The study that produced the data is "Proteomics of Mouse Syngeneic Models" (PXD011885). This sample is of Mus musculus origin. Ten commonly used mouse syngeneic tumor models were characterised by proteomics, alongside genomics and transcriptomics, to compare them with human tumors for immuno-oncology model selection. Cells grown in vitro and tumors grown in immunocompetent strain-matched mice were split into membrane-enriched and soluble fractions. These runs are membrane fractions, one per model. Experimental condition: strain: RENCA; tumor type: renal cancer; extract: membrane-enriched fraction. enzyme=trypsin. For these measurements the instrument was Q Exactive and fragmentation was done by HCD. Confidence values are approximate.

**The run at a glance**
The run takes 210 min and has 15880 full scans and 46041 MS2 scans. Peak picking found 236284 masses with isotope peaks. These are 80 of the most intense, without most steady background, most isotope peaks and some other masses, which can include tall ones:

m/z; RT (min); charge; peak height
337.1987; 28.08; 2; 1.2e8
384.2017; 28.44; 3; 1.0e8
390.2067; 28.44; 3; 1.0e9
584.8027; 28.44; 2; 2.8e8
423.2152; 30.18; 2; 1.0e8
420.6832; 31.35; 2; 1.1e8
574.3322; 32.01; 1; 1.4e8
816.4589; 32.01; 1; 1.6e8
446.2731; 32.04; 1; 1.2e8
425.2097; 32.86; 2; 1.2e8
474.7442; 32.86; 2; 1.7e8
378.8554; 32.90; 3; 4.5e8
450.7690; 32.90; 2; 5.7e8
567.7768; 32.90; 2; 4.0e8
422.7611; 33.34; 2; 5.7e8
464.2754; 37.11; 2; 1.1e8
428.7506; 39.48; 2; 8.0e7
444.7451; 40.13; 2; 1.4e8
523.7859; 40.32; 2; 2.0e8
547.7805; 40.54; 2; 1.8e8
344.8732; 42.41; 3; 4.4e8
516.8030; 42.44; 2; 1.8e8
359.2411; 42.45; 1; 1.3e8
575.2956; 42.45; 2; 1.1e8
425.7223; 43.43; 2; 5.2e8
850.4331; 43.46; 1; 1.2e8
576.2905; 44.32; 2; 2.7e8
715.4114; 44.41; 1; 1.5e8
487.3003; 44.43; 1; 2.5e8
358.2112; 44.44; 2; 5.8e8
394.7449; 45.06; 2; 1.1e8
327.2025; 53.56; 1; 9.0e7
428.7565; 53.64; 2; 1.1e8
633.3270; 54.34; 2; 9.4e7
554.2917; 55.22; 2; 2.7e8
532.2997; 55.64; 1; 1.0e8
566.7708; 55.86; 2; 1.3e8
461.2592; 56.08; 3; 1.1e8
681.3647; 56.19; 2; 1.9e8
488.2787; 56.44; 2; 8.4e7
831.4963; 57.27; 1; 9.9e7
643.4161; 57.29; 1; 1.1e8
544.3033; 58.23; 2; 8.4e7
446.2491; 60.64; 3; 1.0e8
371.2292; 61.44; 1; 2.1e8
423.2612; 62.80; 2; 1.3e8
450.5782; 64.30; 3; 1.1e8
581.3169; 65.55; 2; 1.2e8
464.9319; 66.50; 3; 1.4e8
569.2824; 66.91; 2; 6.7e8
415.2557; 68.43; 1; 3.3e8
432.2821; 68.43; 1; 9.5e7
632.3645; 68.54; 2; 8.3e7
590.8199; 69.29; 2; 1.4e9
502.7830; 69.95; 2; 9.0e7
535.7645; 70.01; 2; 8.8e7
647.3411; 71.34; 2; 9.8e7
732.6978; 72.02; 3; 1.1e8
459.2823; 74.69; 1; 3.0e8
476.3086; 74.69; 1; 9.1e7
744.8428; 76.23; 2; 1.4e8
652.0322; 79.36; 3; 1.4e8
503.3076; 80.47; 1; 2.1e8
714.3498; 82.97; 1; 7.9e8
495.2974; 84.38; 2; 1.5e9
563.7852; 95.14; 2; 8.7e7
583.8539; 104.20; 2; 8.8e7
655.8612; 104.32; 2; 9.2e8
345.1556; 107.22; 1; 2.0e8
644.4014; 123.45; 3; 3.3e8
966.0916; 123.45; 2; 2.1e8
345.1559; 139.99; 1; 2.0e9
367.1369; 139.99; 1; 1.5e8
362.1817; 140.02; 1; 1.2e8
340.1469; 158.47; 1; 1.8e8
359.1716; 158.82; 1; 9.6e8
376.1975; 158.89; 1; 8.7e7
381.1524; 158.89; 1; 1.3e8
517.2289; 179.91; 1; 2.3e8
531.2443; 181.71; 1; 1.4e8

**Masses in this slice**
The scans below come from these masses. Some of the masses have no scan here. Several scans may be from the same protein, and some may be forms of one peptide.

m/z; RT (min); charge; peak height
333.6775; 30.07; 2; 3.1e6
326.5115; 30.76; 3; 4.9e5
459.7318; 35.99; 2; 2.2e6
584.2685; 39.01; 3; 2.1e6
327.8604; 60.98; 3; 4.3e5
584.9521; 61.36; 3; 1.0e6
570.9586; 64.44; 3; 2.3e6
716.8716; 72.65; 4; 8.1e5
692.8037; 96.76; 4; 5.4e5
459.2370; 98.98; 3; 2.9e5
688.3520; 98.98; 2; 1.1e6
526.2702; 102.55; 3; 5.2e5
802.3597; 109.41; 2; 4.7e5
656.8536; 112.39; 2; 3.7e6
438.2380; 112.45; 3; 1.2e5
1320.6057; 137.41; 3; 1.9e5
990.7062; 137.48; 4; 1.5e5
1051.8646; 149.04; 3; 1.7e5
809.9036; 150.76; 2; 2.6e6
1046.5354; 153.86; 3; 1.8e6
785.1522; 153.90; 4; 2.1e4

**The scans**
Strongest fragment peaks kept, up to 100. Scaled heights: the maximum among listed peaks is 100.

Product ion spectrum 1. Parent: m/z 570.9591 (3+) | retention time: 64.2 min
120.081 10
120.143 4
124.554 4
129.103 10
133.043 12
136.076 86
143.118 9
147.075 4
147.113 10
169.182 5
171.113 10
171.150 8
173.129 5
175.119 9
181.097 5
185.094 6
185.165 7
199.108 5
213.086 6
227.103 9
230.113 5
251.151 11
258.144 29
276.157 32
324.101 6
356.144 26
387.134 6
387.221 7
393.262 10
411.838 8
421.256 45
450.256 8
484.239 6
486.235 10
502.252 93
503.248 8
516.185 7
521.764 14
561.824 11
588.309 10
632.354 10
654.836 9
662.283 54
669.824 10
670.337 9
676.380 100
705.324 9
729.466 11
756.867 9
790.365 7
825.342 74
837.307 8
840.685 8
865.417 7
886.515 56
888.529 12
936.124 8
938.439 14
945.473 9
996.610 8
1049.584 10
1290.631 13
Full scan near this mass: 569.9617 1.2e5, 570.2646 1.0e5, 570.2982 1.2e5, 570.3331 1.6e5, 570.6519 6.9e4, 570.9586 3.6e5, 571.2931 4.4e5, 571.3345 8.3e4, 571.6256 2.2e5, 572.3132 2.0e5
Interpreted peaks:
| m/z | ion |
|---|---|
| 147.113 | y1+ +K |
| 276.157 | y2+ +E |
| 502.252 | y4+ +PE |
| 662.283 | y5+ +C[Carbamidomethyl] |
| 825.342 | y6+ +Y |
| 938.439 | y7+ +L |
| 171.113 | b2+ +AV |
| 421.256 | b4+ +LH |
| 676.380 | b7+ +PTG |
| 387.221 | b8++ +P |
| 886.515 | b9+ +L |
| 1049.584 | b10+ +Y |
| 129.103 | y1-H2O+ |
| 258.144 | y2-H2O+ |
| 484.239 | y4-H2O+ |
| 705.324 | y12-H2O++ |
| 143.118 | a2+ |
| 393.262 | a4+ |
| 181.097 | internal-PT-H2O |
| 199.108 | internal-PT |
| 227.103 | internal-PE |
| 251.151 | internal-LH |
| 324.101 | internal-YC[Carbamidomethyl] |
| 356.144 | internal-PEE |
| 387.134 | internal-C[Carbamidomethyl]PE |
| 133.043 | immonium C(cam) |
| 136.076 | immonium Y |
Sequence: AVLHPTGPLYC[Carbamidomethyl]PEEK (0.99)
Source protein: Mitochondrial Rho GTPase 1 (Rhot1, Q8BG51)

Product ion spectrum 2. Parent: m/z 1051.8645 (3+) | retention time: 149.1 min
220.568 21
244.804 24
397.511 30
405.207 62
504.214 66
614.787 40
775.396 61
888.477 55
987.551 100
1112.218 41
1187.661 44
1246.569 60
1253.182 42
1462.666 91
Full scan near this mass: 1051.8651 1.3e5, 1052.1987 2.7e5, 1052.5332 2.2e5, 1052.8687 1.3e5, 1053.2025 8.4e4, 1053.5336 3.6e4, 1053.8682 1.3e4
Interpreted peaks:
| m/z | ion |
|---|---|
| 405.207 | y4+ |
| 775.396 | y7+ +EQL |
| 888.477 | y8+ +I |
| 987.551 | y9+ +V |
| 1187.661 | y11+ +SI |
| 504.214 | b5+ |
| 1246.569 | b12+ |
| 1462.666 | b14+ +TD |
Sequence: VGEM[Oxidation]APPNAYTVTDLVEYSIVIEQLSNGK (0.90)
Source protein: a variant or close relative of Dolichyl-diphosphooligosaccharide--protein glycosyltransferase 48 kDa subunit (Ddost, O54734)

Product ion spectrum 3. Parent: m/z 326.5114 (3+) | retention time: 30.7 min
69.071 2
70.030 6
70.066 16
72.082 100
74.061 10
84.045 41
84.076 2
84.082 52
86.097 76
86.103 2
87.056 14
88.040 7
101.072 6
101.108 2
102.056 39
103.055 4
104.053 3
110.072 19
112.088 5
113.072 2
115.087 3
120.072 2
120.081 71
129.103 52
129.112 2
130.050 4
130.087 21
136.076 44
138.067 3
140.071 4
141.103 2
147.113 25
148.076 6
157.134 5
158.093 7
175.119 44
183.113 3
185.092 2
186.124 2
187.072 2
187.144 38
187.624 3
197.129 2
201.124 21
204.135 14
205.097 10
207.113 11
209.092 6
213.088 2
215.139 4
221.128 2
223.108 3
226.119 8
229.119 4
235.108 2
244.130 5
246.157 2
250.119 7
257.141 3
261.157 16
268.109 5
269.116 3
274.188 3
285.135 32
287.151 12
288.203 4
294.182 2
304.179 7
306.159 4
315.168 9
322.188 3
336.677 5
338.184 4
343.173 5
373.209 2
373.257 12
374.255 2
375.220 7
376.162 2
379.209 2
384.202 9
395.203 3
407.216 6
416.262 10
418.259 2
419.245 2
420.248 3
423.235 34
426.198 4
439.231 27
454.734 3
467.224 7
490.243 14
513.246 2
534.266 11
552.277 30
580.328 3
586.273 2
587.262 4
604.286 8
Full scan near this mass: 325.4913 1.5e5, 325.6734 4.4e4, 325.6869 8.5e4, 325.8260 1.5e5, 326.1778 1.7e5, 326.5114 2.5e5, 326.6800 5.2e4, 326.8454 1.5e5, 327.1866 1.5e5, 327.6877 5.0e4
Interpreted peaks:
| m/z | ion |
|---|---|
| 147.113 | y1+ +K |
| 74.061 | y1++ |
| 261.157 | y2+ +N |
| 187.624 | y3++ +L |
| 304.179 | b2+ +FR |
| 375.220 | b3+ +A |
| 490.243 | b4+ +D |
| 604.286 | b5+ +N |
| 129.103 | y1-H2O+ |
| 130.087 | y1-NH3+ |
| 244.130 | y2-NH3+ |
| 407.216 | y7-NH3++ |
| 287.151 | b2-NH3+ |
| 586.273 | b5-H2O+ |
| 587.262 | b5-NH3+ |
| 343.173 | internal-RAD |
| 84.082 | immonium K-NH3 |
| 86.097 | immonium L/I |
| 87.056 | immonium N |
| 88.040 | immonium D |
| 101.108 | immonium K |
| 112.088 | immonium R-NH3 |
| 120.081 | immonium F |
| 129.112 | immonium R |
Sequence: FRADNLNK (0.99)
Source protein: Serine--tRNA ligase, cytoplasmic (Sars1, P26638)

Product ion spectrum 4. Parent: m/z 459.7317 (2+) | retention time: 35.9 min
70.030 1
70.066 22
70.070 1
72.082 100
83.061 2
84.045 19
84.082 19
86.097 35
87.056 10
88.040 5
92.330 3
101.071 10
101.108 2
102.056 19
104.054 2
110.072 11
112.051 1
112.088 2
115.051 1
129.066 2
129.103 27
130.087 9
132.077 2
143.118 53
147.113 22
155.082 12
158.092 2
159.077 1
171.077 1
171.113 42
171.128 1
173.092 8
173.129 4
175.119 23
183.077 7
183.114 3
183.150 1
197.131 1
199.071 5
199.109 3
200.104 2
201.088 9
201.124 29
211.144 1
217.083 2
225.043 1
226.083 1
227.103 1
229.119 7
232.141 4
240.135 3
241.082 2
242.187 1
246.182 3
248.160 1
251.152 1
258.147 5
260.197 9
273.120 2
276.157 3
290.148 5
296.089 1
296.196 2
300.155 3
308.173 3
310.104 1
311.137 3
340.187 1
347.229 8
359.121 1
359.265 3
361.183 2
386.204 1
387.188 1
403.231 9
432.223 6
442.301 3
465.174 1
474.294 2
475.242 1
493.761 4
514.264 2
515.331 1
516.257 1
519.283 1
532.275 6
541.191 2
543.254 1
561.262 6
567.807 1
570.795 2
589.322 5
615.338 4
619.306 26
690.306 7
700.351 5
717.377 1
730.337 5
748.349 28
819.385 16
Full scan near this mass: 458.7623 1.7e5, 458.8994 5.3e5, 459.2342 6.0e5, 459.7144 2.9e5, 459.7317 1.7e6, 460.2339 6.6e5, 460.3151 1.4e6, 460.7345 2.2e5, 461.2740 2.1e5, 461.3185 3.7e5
Interpreted peaks:
| m/z | ion |
|---|---|
| 175.119 | y1+ +R |
| 290.148 | y2+ +D |
| 403.231 | y3+ +L |
| 532.275 | y4+ +E |
| 258.147 | b2+ +EK |
| 387.188 | b3+ +E |
| 158.092 | y1-NH3+ |
| 273.120 | y2-NH3+ |
| 386.204 | y3-NH3+ |
| 514.264 | y4-H2O+ |
| 240.135 | b2-H2O+ |
| 102.056 | a1+ |
| 84.045 | immonium E-H2O |
| 84.082 | immonium K-NH3 |
| 86.097 | immonium L/I |
| 88.040 | immonium D |
| 101.108 | immonium K |
| 112.088 | immonium R-NH3 |
Sequence: EKEELDR (0.60)

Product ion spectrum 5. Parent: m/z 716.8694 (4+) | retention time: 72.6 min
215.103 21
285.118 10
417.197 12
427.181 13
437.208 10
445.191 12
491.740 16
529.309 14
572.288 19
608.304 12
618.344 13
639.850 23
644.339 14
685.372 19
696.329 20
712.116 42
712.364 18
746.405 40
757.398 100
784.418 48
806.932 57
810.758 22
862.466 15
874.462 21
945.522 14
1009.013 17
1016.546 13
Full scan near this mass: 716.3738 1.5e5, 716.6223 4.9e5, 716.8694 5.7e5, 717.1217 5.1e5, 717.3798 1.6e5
Interpreted peaks:
| m/z | ion |
|---|---|
| 696.329 | y5+ |
| 417.197 | y6++ +H |
| 757.398 | y12++ |
| 806.932 | y13++ +V |
| 1009.013 | y17++ |
| 810.758 | y20+++ +HLY |
| 572.288 | b5+ |
| 685.372 | b6+ +L |
| 1016.546 | b18++ |
| 712.364 | prec-H2O++++ |
Sequence: LGYTHLYSSTQ[Deamidated]VSVRPLQHTQYER (0.50); else LGYTHLYSSTQVSVRPLQHTQYER selected as M+1 (0.35)
Source protein: Dolichyl-diphosphooligosaccharide--protein glycosyltransferase 48 kDa subunit (Ddost, O54734)

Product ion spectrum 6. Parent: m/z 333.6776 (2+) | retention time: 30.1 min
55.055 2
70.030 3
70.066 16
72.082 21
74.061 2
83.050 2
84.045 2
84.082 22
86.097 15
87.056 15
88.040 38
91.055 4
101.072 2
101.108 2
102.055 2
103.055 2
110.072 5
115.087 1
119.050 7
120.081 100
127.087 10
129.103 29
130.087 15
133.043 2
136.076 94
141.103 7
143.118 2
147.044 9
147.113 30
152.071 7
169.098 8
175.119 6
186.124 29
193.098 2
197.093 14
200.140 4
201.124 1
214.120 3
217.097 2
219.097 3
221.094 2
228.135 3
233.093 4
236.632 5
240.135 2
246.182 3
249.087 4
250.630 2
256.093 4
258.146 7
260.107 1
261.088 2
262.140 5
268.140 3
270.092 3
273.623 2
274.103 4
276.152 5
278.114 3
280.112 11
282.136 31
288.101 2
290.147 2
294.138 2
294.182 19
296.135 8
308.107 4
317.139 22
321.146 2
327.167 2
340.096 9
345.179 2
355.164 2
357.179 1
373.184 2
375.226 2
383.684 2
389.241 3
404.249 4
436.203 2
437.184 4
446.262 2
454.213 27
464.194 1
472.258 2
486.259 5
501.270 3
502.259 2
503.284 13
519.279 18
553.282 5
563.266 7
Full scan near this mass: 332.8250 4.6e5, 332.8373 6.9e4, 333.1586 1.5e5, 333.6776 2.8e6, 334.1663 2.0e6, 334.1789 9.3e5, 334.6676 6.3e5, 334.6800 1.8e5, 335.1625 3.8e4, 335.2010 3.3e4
Interpreted peaks: nothing assigned
Sequence: no reliable match

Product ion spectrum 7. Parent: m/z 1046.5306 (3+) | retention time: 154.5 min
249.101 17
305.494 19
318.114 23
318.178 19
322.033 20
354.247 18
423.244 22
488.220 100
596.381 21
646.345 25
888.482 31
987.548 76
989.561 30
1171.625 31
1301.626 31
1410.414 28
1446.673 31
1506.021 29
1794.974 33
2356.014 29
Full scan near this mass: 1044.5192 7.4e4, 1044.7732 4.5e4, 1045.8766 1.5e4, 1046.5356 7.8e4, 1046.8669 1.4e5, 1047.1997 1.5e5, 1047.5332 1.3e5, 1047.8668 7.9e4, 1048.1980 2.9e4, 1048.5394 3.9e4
Relative to scan 2, this peptide measures about 16.00 Da lighter. Shared peaks include that scan's y8+ and y9+. Moved by the same mass: scan 2's b5+ to 488.220, b14+ to 1446.673.
Interpreted peaks:
| m/z | ion |
|---|---|
| 318.178 | y3+ +NGK |
| 646.345 | y6+ +QLS |
| 888.482 | y8+ +IE |
| 987.548 | y9+ +V |
| 1171.625 | y21++ |
| 488.220 | b5+ |
| 1446.673 | b14+ |
| 318.114 | internal-GEM |
Sequence: VGEMAPPNAYTVTDLVEYSIVIEQLSNGK (0.90)
Source protein: a variant or close relative of Dolichyl-diphosphooligosaccharide--protein glycosyltransferase 48 kDa subunit (Ddost, O54734)

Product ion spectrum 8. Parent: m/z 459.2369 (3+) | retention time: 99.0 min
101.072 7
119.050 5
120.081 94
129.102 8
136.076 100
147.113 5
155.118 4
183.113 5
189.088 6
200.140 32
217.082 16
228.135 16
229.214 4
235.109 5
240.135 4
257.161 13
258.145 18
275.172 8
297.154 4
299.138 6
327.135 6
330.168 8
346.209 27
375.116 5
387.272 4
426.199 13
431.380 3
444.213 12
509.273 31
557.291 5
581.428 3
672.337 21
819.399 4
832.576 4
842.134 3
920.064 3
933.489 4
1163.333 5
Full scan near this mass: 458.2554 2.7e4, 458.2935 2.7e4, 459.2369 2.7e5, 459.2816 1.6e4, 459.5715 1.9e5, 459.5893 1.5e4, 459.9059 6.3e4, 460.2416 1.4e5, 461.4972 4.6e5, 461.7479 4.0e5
Interpreted peaks:
| m/z | ion |
|---|---|
| 147.113 | y1+ +K |
| 275.172 | y2+ +Q |
| 346.209 | y3+ +A |
| 509.273 | y4+ +Y |
| 672.337 | y5+ +Y |
| 819.399 | y6+ +F |
| 228.135 | b2+ +NI |
| 444.213 | b4+ +SE |
| 557.291 | b5+ +L |
| 129.102 | y1-H2O+ |
| 257.161 | y2-H2O+ |
| 258.145 | y2-NH3+ |
| 297.154 | b3-H2O+ |
| 426.199 | b4-H2O+ |
| 200.140 | a2+ |
| 189.088 | internal-SE-CO |
| 217.082 | internal-SE |
| 235.109 | internal-YA |
| 299.138 | internal-YY-CO |
| 327.135 | internal-YY |
| 330.168 | internal-ISE |
| 101.072 | immonium Q |
| 120.081 | immonium F |
| 136.076 | immonium Y |
Sequence: NISELFYYAQK (0.99)
Source protein: Mitochondrial Rho GTPase 1 (Rhot1, Q8BG51) (or a close relative)

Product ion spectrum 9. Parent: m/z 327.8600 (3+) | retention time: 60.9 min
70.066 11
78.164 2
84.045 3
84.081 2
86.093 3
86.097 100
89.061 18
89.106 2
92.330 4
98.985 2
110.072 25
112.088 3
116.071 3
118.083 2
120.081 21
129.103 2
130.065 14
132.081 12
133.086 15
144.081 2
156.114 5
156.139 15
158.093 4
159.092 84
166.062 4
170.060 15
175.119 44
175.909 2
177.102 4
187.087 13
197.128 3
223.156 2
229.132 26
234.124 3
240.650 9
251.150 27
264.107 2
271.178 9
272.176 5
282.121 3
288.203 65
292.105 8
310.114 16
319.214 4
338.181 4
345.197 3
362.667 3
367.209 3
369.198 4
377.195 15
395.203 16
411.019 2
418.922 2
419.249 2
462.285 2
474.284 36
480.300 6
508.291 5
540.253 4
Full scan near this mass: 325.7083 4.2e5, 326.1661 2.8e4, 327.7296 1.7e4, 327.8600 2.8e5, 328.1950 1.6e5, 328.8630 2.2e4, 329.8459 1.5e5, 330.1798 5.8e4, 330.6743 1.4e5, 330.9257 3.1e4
Interpreted peaks:
| m/z | ion |
|---|---|
| 175.119 | y1+ +R |
| 288.203 | y2+ +L |
| 474.284 | y3+ +W |
| 251.150 | b2+ +LH |
| 338.181 | b3+ +S |
| 395.203 | b4+ +G |
| 508.291 | b5+ +L |
| 158.093 | y1-NH3+ |
| 271.178 | y2-NH3+ |
| 229.132 | y3-NH3++ |
| 377.195 | b4-H2O+ |
| 223.156 | a2+ |
| 367.209 | a4+ |
| 264.107 | internal-HSG-H2O |
| 282.121 | internal-HSG |
| 86.097 | immonium L/I |
| 110.072 | immonium H |
| 112.088 | immonium R-NH3 |
| 159.092 | immonium W |
Sequence: LHSGLWLR (0.99)
Source protein: Large ribosomal subunit protein bL35m (Mrpl35, Q9CQL6)

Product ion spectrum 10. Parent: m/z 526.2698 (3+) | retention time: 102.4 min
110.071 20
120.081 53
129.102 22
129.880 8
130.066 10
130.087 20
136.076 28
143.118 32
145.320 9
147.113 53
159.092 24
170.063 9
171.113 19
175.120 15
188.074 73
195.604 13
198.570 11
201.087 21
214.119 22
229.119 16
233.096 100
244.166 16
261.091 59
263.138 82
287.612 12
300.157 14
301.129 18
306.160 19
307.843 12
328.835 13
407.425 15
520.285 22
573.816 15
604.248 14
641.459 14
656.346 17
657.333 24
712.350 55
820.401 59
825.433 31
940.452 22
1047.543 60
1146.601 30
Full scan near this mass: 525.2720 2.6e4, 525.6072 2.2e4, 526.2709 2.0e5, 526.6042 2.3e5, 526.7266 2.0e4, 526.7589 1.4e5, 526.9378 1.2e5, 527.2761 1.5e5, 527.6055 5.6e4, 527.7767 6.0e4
Interpreted peaks:
| m/z | ion |
|---|---|
| 147.113 | y1+ +K |
| 520.285 | y4+ +ELM |
| 657.333 | y5+ +H |
| 820.401 | y6+ +Y |
| 1047.543 | y8+ +NL |
| 1146.601 | y9+ +V |
| 261.091 | b2+ +ME |
| 129.102 | y1-H2O+ |
| 130.087 | y1-NH3+ |
| 233.096 | a2+ |
| 300.157 | internal-EAV |
| 110.071 | immonium H |
| 136.076 | immonium Y |
Sequence: MEAVVNLYHELMK (0.99)
Source protein: Very long chain fatty acid elongase 1 (Elovl1, Q9JLJ5)

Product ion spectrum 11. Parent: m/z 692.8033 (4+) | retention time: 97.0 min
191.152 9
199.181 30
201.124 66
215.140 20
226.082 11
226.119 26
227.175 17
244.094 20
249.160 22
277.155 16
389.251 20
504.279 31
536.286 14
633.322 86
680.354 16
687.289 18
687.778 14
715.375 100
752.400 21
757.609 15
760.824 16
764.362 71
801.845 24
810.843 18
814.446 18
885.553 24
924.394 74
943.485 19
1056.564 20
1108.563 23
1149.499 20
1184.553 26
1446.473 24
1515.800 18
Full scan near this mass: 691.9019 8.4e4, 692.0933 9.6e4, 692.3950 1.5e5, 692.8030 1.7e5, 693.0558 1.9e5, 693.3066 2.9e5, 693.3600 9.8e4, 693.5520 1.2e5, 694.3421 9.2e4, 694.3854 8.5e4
Interpreted peaks:
| m/z | ion |
|---|---|
| 389.251 | y3+ +TLR |
| 504.279 | y4+ +D |
| 633.322 | y5+ +E |
| 764.362 | y6+ +M |
| 924.394 | y7+ +C[Carbamidomethyl] |
| 1149.499 | y9+ +PQ |
| 810.843 | y13-NH3++ |
| 201.124 | a2+ |
| 215.140 | internal-TL |
| 226.119 | internal-PQ |
Sequence: DLPWAHC[Carbamidomethyl]NHSWNTPQC[Carbamidomethyl]MEDTLR (0.90)
Source protein: Sodium- and chloride-dependent taurine transporter (Slc6a6, O35316)

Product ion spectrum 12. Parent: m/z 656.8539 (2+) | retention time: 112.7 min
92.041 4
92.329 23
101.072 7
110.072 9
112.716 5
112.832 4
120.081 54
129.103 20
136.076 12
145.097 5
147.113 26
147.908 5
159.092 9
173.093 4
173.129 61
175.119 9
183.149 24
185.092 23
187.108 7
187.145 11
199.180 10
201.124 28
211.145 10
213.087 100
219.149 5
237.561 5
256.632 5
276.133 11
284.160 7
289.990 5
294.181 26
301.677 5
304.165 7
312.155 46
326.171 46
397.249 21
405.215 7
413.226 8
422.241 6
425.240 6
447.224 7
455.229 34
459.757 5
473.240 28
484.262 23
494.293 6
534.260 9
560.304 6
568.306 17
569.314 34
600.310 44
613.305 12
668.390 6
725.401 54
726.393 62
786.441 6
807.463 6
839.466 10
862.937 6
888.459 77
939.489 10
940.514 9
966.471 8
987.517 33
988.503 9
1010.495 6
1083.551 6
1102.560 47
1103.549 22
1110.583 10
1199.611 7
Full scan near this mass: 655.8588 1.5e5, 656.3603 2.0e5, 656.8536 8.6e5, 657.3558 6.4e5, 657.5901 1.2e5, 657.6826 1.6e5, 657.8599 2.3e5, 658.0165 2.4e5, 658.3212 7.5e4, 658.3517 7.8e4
Interpreted peaks:
| m/z | ion |
|---|---|
| 147.113 | y1+ +K |
| 294.181 | y2+ +F |
| 422.241 | y3+ +Q |
| 569.314 | y4+ +F |
| 725.401 | y6+ +GV |
| 888.459 | y7+ +Y |
| 1102.560 | y9+ +DV |
| 1199.611 | y10+ +P |
| 600.310 | y10++ |
| 211.145 | b2+ +LP |
| 326.171 | b3+ +D |
| 425.240 | b4+ +V |
| 129.103 | y1-H2O+ |
| 405.215 | y3-NH3+ |
| 183.149 | a2+ |
| 397.249 | a4+ |
| 185.092 | internal-PD-CO |
| 213.087 | internal-PD |
| 276.133 | internal-FQ |
| 304.165 | internal-GVF |
| 312.155 | internal-PDV |
| 101.072 | immonium Q |
| 120.081 | immonium F |
| 136.076 | immonium Y |
Sequence: LPDVYGVFQFK (0.99)
Source protein: Dolichyl-diphosphooligosaccharide--protein glycosyltransferase 48 kDa subunit (Ddost, O54734)

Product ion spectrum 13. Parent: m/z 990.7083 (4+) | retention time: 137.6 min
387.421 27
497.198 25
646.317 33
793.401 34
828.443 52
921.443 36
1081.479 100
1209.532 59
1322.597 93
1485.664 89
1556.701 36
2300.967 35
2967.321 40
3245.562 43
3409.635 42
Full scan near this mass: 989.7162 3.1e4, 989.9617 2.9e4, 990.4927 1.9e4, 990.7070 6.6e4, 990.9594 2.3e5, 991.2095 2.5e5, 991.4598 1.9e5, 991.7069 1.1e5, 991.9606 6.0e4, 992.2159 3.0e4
Interpreted peaks:
| m/z | ion |
|---|---|
| 646.317 | y5+ |
| 921.443 | y7+ +QF |
| 1081.479 | y8+ +C[Carbamidomethyl] |
| 1209.532 | y9+ +Q |
| 1322.597 | y10+ +I |
| 1485.664 | y11+ +Y |
| 1556.701 | y12+ +A |
| 828.443 | b7+ |
Sequence: RSPLTIC[Carbamidomethyl]YPEYTGSNTYEEAAAYIQC[Carbamidomethyl]QFEDLNR (0.90)
Source protein: Guanine nucleotide-binding protein G(i) subunit alpha-3 (Gnai3, Q9DC51)

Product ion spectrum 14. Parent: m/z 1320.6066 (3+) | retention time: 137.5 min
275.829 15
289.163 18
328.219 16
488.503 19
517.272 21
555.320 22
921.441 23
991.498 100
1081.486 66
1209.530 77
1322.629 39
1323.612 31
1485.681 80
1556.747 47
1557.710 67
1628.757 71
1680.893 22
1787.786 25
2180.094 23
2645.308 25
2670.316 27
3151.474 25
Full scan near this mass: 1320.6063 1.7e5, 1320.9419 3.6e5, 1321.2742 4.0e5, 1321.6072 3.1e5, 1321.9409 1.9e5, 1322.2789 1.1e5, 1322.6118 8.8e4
Same neutral mass as scan 13, at another charge and at about the same time. Shared peaks include that scan's y7+, y8+, y9+ and y11+.
Interpreted peaks:
| m/z | ion |
|---|---|
| 289.163 | y2+ +NR |
| 517.272 | y4+ +DL |
| 921.441 | y7+ +QFE |
| 1081.486 | y8+ +C[Carbamidomethyl] |
| 1209.530 | y9+ +Q |
| 1322.629 | y10+ +I |
| 1485.681 | y11+ +Y |
| 1556.747 | y12+ +A |
| 555.320 | b5+ |
| 991.498 | b8+ +IC[Carbamidomethyl]Y |
Sequence: RSPLTIC[Carbamidomethyl]YPEYTGSNTYEEAAAYIQC[Carbamidomethyl]QFEDLNR (0.90)
Source protein: Guanine nucleotide-binding protein G(i) subunit alpha-3 (Gnai3, Q9DC51)

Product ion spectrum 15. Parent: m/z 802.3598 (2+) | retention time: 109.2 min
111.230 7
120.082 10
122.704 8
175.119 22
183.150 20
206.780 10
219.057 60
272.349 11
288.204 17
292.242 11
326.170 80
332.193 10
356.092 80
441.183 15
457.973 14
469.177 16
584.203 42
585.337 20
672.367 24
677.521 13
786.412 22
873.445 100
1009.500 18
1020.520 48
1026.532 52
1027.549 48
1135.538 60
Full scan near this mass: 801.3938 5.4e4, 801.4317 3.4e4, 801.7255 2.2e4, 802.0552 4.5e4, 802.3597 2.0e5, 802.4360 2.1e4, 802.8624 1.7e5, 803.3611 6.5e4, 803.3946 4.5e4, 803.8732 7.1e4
Interpreted peaks:
| m/z | ion |
|---|---|
| 175.119 | y1+ +R |
| 288.204 | y2+ +L |
| 585.337 | y5+ +PEA |
| 672.367 | y6+ +S |
| 786.412 | y7+ +N |
| 873.445 | y8+ +S |
| 1020.520 | y9+ +F |
| 1135.538 | y10+ +D |
| 356.092 | b3+ +C[Pyro-carbamidomethyl]DP |
| 469.177 | b4+ +I |
| 584.203 | b5+ +D |
| 441.183 | a4+ |
| 326.170 | internal-DPI |
| 120.082 | immonium F |
Sequence: C[Pyro-carbamidomethyl]DPIDFSNSPEALR (0.70)
Source protein: Very long chain fatty acid elongase 1 (Elovl1, Q9JLJ5), if the peptide is right

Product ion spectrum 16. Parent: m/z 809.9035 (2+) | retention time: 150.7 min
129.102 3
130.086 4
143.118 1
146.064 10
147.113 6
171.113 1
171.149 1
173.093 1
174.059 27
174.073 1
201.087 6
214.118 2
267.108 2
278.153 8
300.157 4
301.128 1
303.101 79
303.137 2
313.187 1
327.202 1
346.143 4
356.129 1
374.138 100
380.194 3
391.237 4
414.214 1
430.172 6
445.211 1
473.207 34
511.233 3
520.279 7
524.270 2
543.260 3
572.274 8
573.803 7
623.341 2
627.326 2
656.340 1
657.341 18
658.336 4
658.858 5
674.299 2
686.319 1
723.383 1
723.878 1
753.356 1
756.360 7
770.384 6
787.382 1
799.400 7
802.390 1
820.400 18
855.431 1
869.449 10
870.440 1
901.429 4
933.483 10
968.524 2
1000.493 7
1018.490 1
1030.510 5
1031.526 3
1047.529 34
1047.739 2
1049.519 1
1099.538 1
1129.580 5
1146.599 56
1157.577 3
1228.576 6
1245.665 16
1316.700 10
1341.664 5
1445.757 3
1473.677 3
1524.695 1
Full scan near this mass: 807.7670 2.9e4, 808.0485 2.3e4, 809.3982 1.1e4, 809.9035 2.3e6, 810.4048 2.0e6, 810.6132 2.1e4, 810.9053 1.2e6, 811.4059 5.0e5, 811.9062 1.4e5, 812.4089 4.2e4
Compared with scan 10, this peptide measures about 42.00 Da heavier. Shared peaks include that scan's y1+, y4+, y5+, y6+, y8+ and y9+. Moved by the same mass: scan 10's b2+ to 303.101.
Interpreted peaks:
| m/z | ion |
|---|---|
| 147.113 | y1+ +K |
| 278.153 | y2+ +M |
| 391.237 | y3+ +L |
| 520.279 | y4+ +E |
| 657.341 | y5+ +H |
| 820.400 | y6+ +Y |
| 933.483 | y7+ +L |
| 1047.529 | y8+ +N |
| 524.270 | y8++ |
| 1146.599 | y9+ +V |
| 573.803 | y9++ |
| 1245.665 | y10+ +V |
| 623.341 | y10++ |
| 1316.700 | y11+ +A |
| 658.858 | y11++ |
| 1445.757 | y12+ +E |
| 723.383 | y12++ |
| 174.059 | b1+ +[Acetyl]-M |
| 303.101 | b2+ +E |
| 374.138 | b3+ +A |
| 473.207 | b4+ +V |
| 572.274 | b5+ +V |
| 686.319 | b6+ +N |
| 799.400 | b7+ +L |
| 1099.538 | b9+ +YH |
| 1228.576 | b10+ +E |
| 1341.664 | b11+ +L |
| 129.102 | y1-H2O+ |
| 130.086 | y1-NH3+ |
| 802.390 | y6-H2O+ |
| 1030.510 | y8-NH3+ |
| 1129.580 | y9-NH3+ |
| 356.129 | b3-H2O+ |
| 146.064 | a1+ |
| 346.143 | a3+ |
| 445.211 | a4+ |
| 143.118 | internal-AV-CO |
| 171.113 | internal-AV |
| 173.093 | internal-EA-CO |
| 201.087 | internal-EA |
| 214.118 | internal-VN |
| 267.108 | internal-HE |
| 300.157 | internal-EAV |
| 301.128 | internal-YH |
| 313.187 | internal-VVN |
| 327.202 | internal-VNL |
| 380.194 | internal-HEL |
| 414.214 | internal-LYH |
| 430.172 | internal-YHE |
| 511.233 | internal-HELM |
| 543.260 | internal-LYHE |
| 723.878 | y12++ 13C |
Sequence: [Acetyl]-MEAVVNLYHELMK (0.99)
Source protein: Very long chain fatty acid elongase 1 (Elovl1, Q9JLJ5)

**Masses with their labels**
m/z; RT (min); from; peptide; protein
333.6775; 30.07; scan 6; not assigned; -
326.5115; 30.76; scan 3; FRADNLNK; Sars1
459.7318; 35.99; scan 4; EKEELDR (uncertain); -
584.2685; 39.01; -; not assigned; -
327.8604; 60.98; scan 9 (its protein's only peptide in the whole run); LHSGLWLR; Mrpl35 (rests on one peptide)
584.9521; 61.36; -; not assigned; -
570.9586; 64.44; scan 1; AVLHPTGPLYC[Carbamidomethyl]PEEK; Rhot1
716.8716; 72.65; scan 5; LGYTHLYSSTQ[Deamidated]VSVRPLQHTQYER (uncertain); Ddost
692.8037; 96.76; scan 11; DLPWAHC[Carbamidomethyl]NHSWNTPQC[Carbamidomethyl]MEDTLR; Slc6a6
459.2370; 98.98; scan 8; NISELFYYAQK; Rhot1 (or a close relative)
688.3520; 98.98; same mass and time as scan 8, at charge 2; NISELFYYAQK; Rhot1 (or a close relative)
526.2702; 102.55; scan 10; MEAVVNLYHELMK; Elovl1
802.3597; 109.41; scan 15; C[Pyro-carbamidomethyl]DPIDFSNSPEALR (uncertain); Elovl1, if the peptide is right
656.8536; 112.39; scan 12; LPDVYGVFQFK; Ddost
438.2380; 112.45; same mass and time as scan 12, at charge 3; LPDVYGVFQFK; Ddost
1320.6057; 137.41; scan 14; RSPLTIC[Carbamidomethyl]YPEYTGSNTYEEAAAYIQC[Carbamidomethyl]QFEDLNR; Gnai3
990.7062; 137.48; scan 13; RSPLTIC[Carbamidomethyl]YPEYTGSNTYEEAAAYIQC[Carbamidomethyl]QFEDLNR; Gnai3
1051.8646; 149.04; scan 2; VGEM[Oxidation]APPNAYTVTDLVEYSIVIEQLSNGK; a variant or close relative of Ddost
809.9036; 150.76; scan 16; [Acetyl]-MEAVVNLYHELMK; Elovl1
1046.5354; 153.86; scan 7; VGEMAPPNAYTVTDLVEYSIVIEQLSNGK; a variant or close relative of Ddost
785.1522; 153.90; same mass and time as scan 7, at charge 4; VGEMAPPNAYTVTDLVEYSIVIEQLSNGK; a variant or close relative of Ddost

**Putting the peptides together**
- Scans 1 and 8: 2 peptides of Mitochondrial Rho GTPase 1 (Rhot1, Q8BG51). These scans cover residues 167-192 of its 631 residues. 1 of the peptides could also come from a close relative.
- Scans 2, 5, 7 and 12: 3 peptides of Dolichyl-diphosphooligosaccharide--protein glycosyltransferase 48 kDa subunit (Ddost, O54734) or of its close relatives.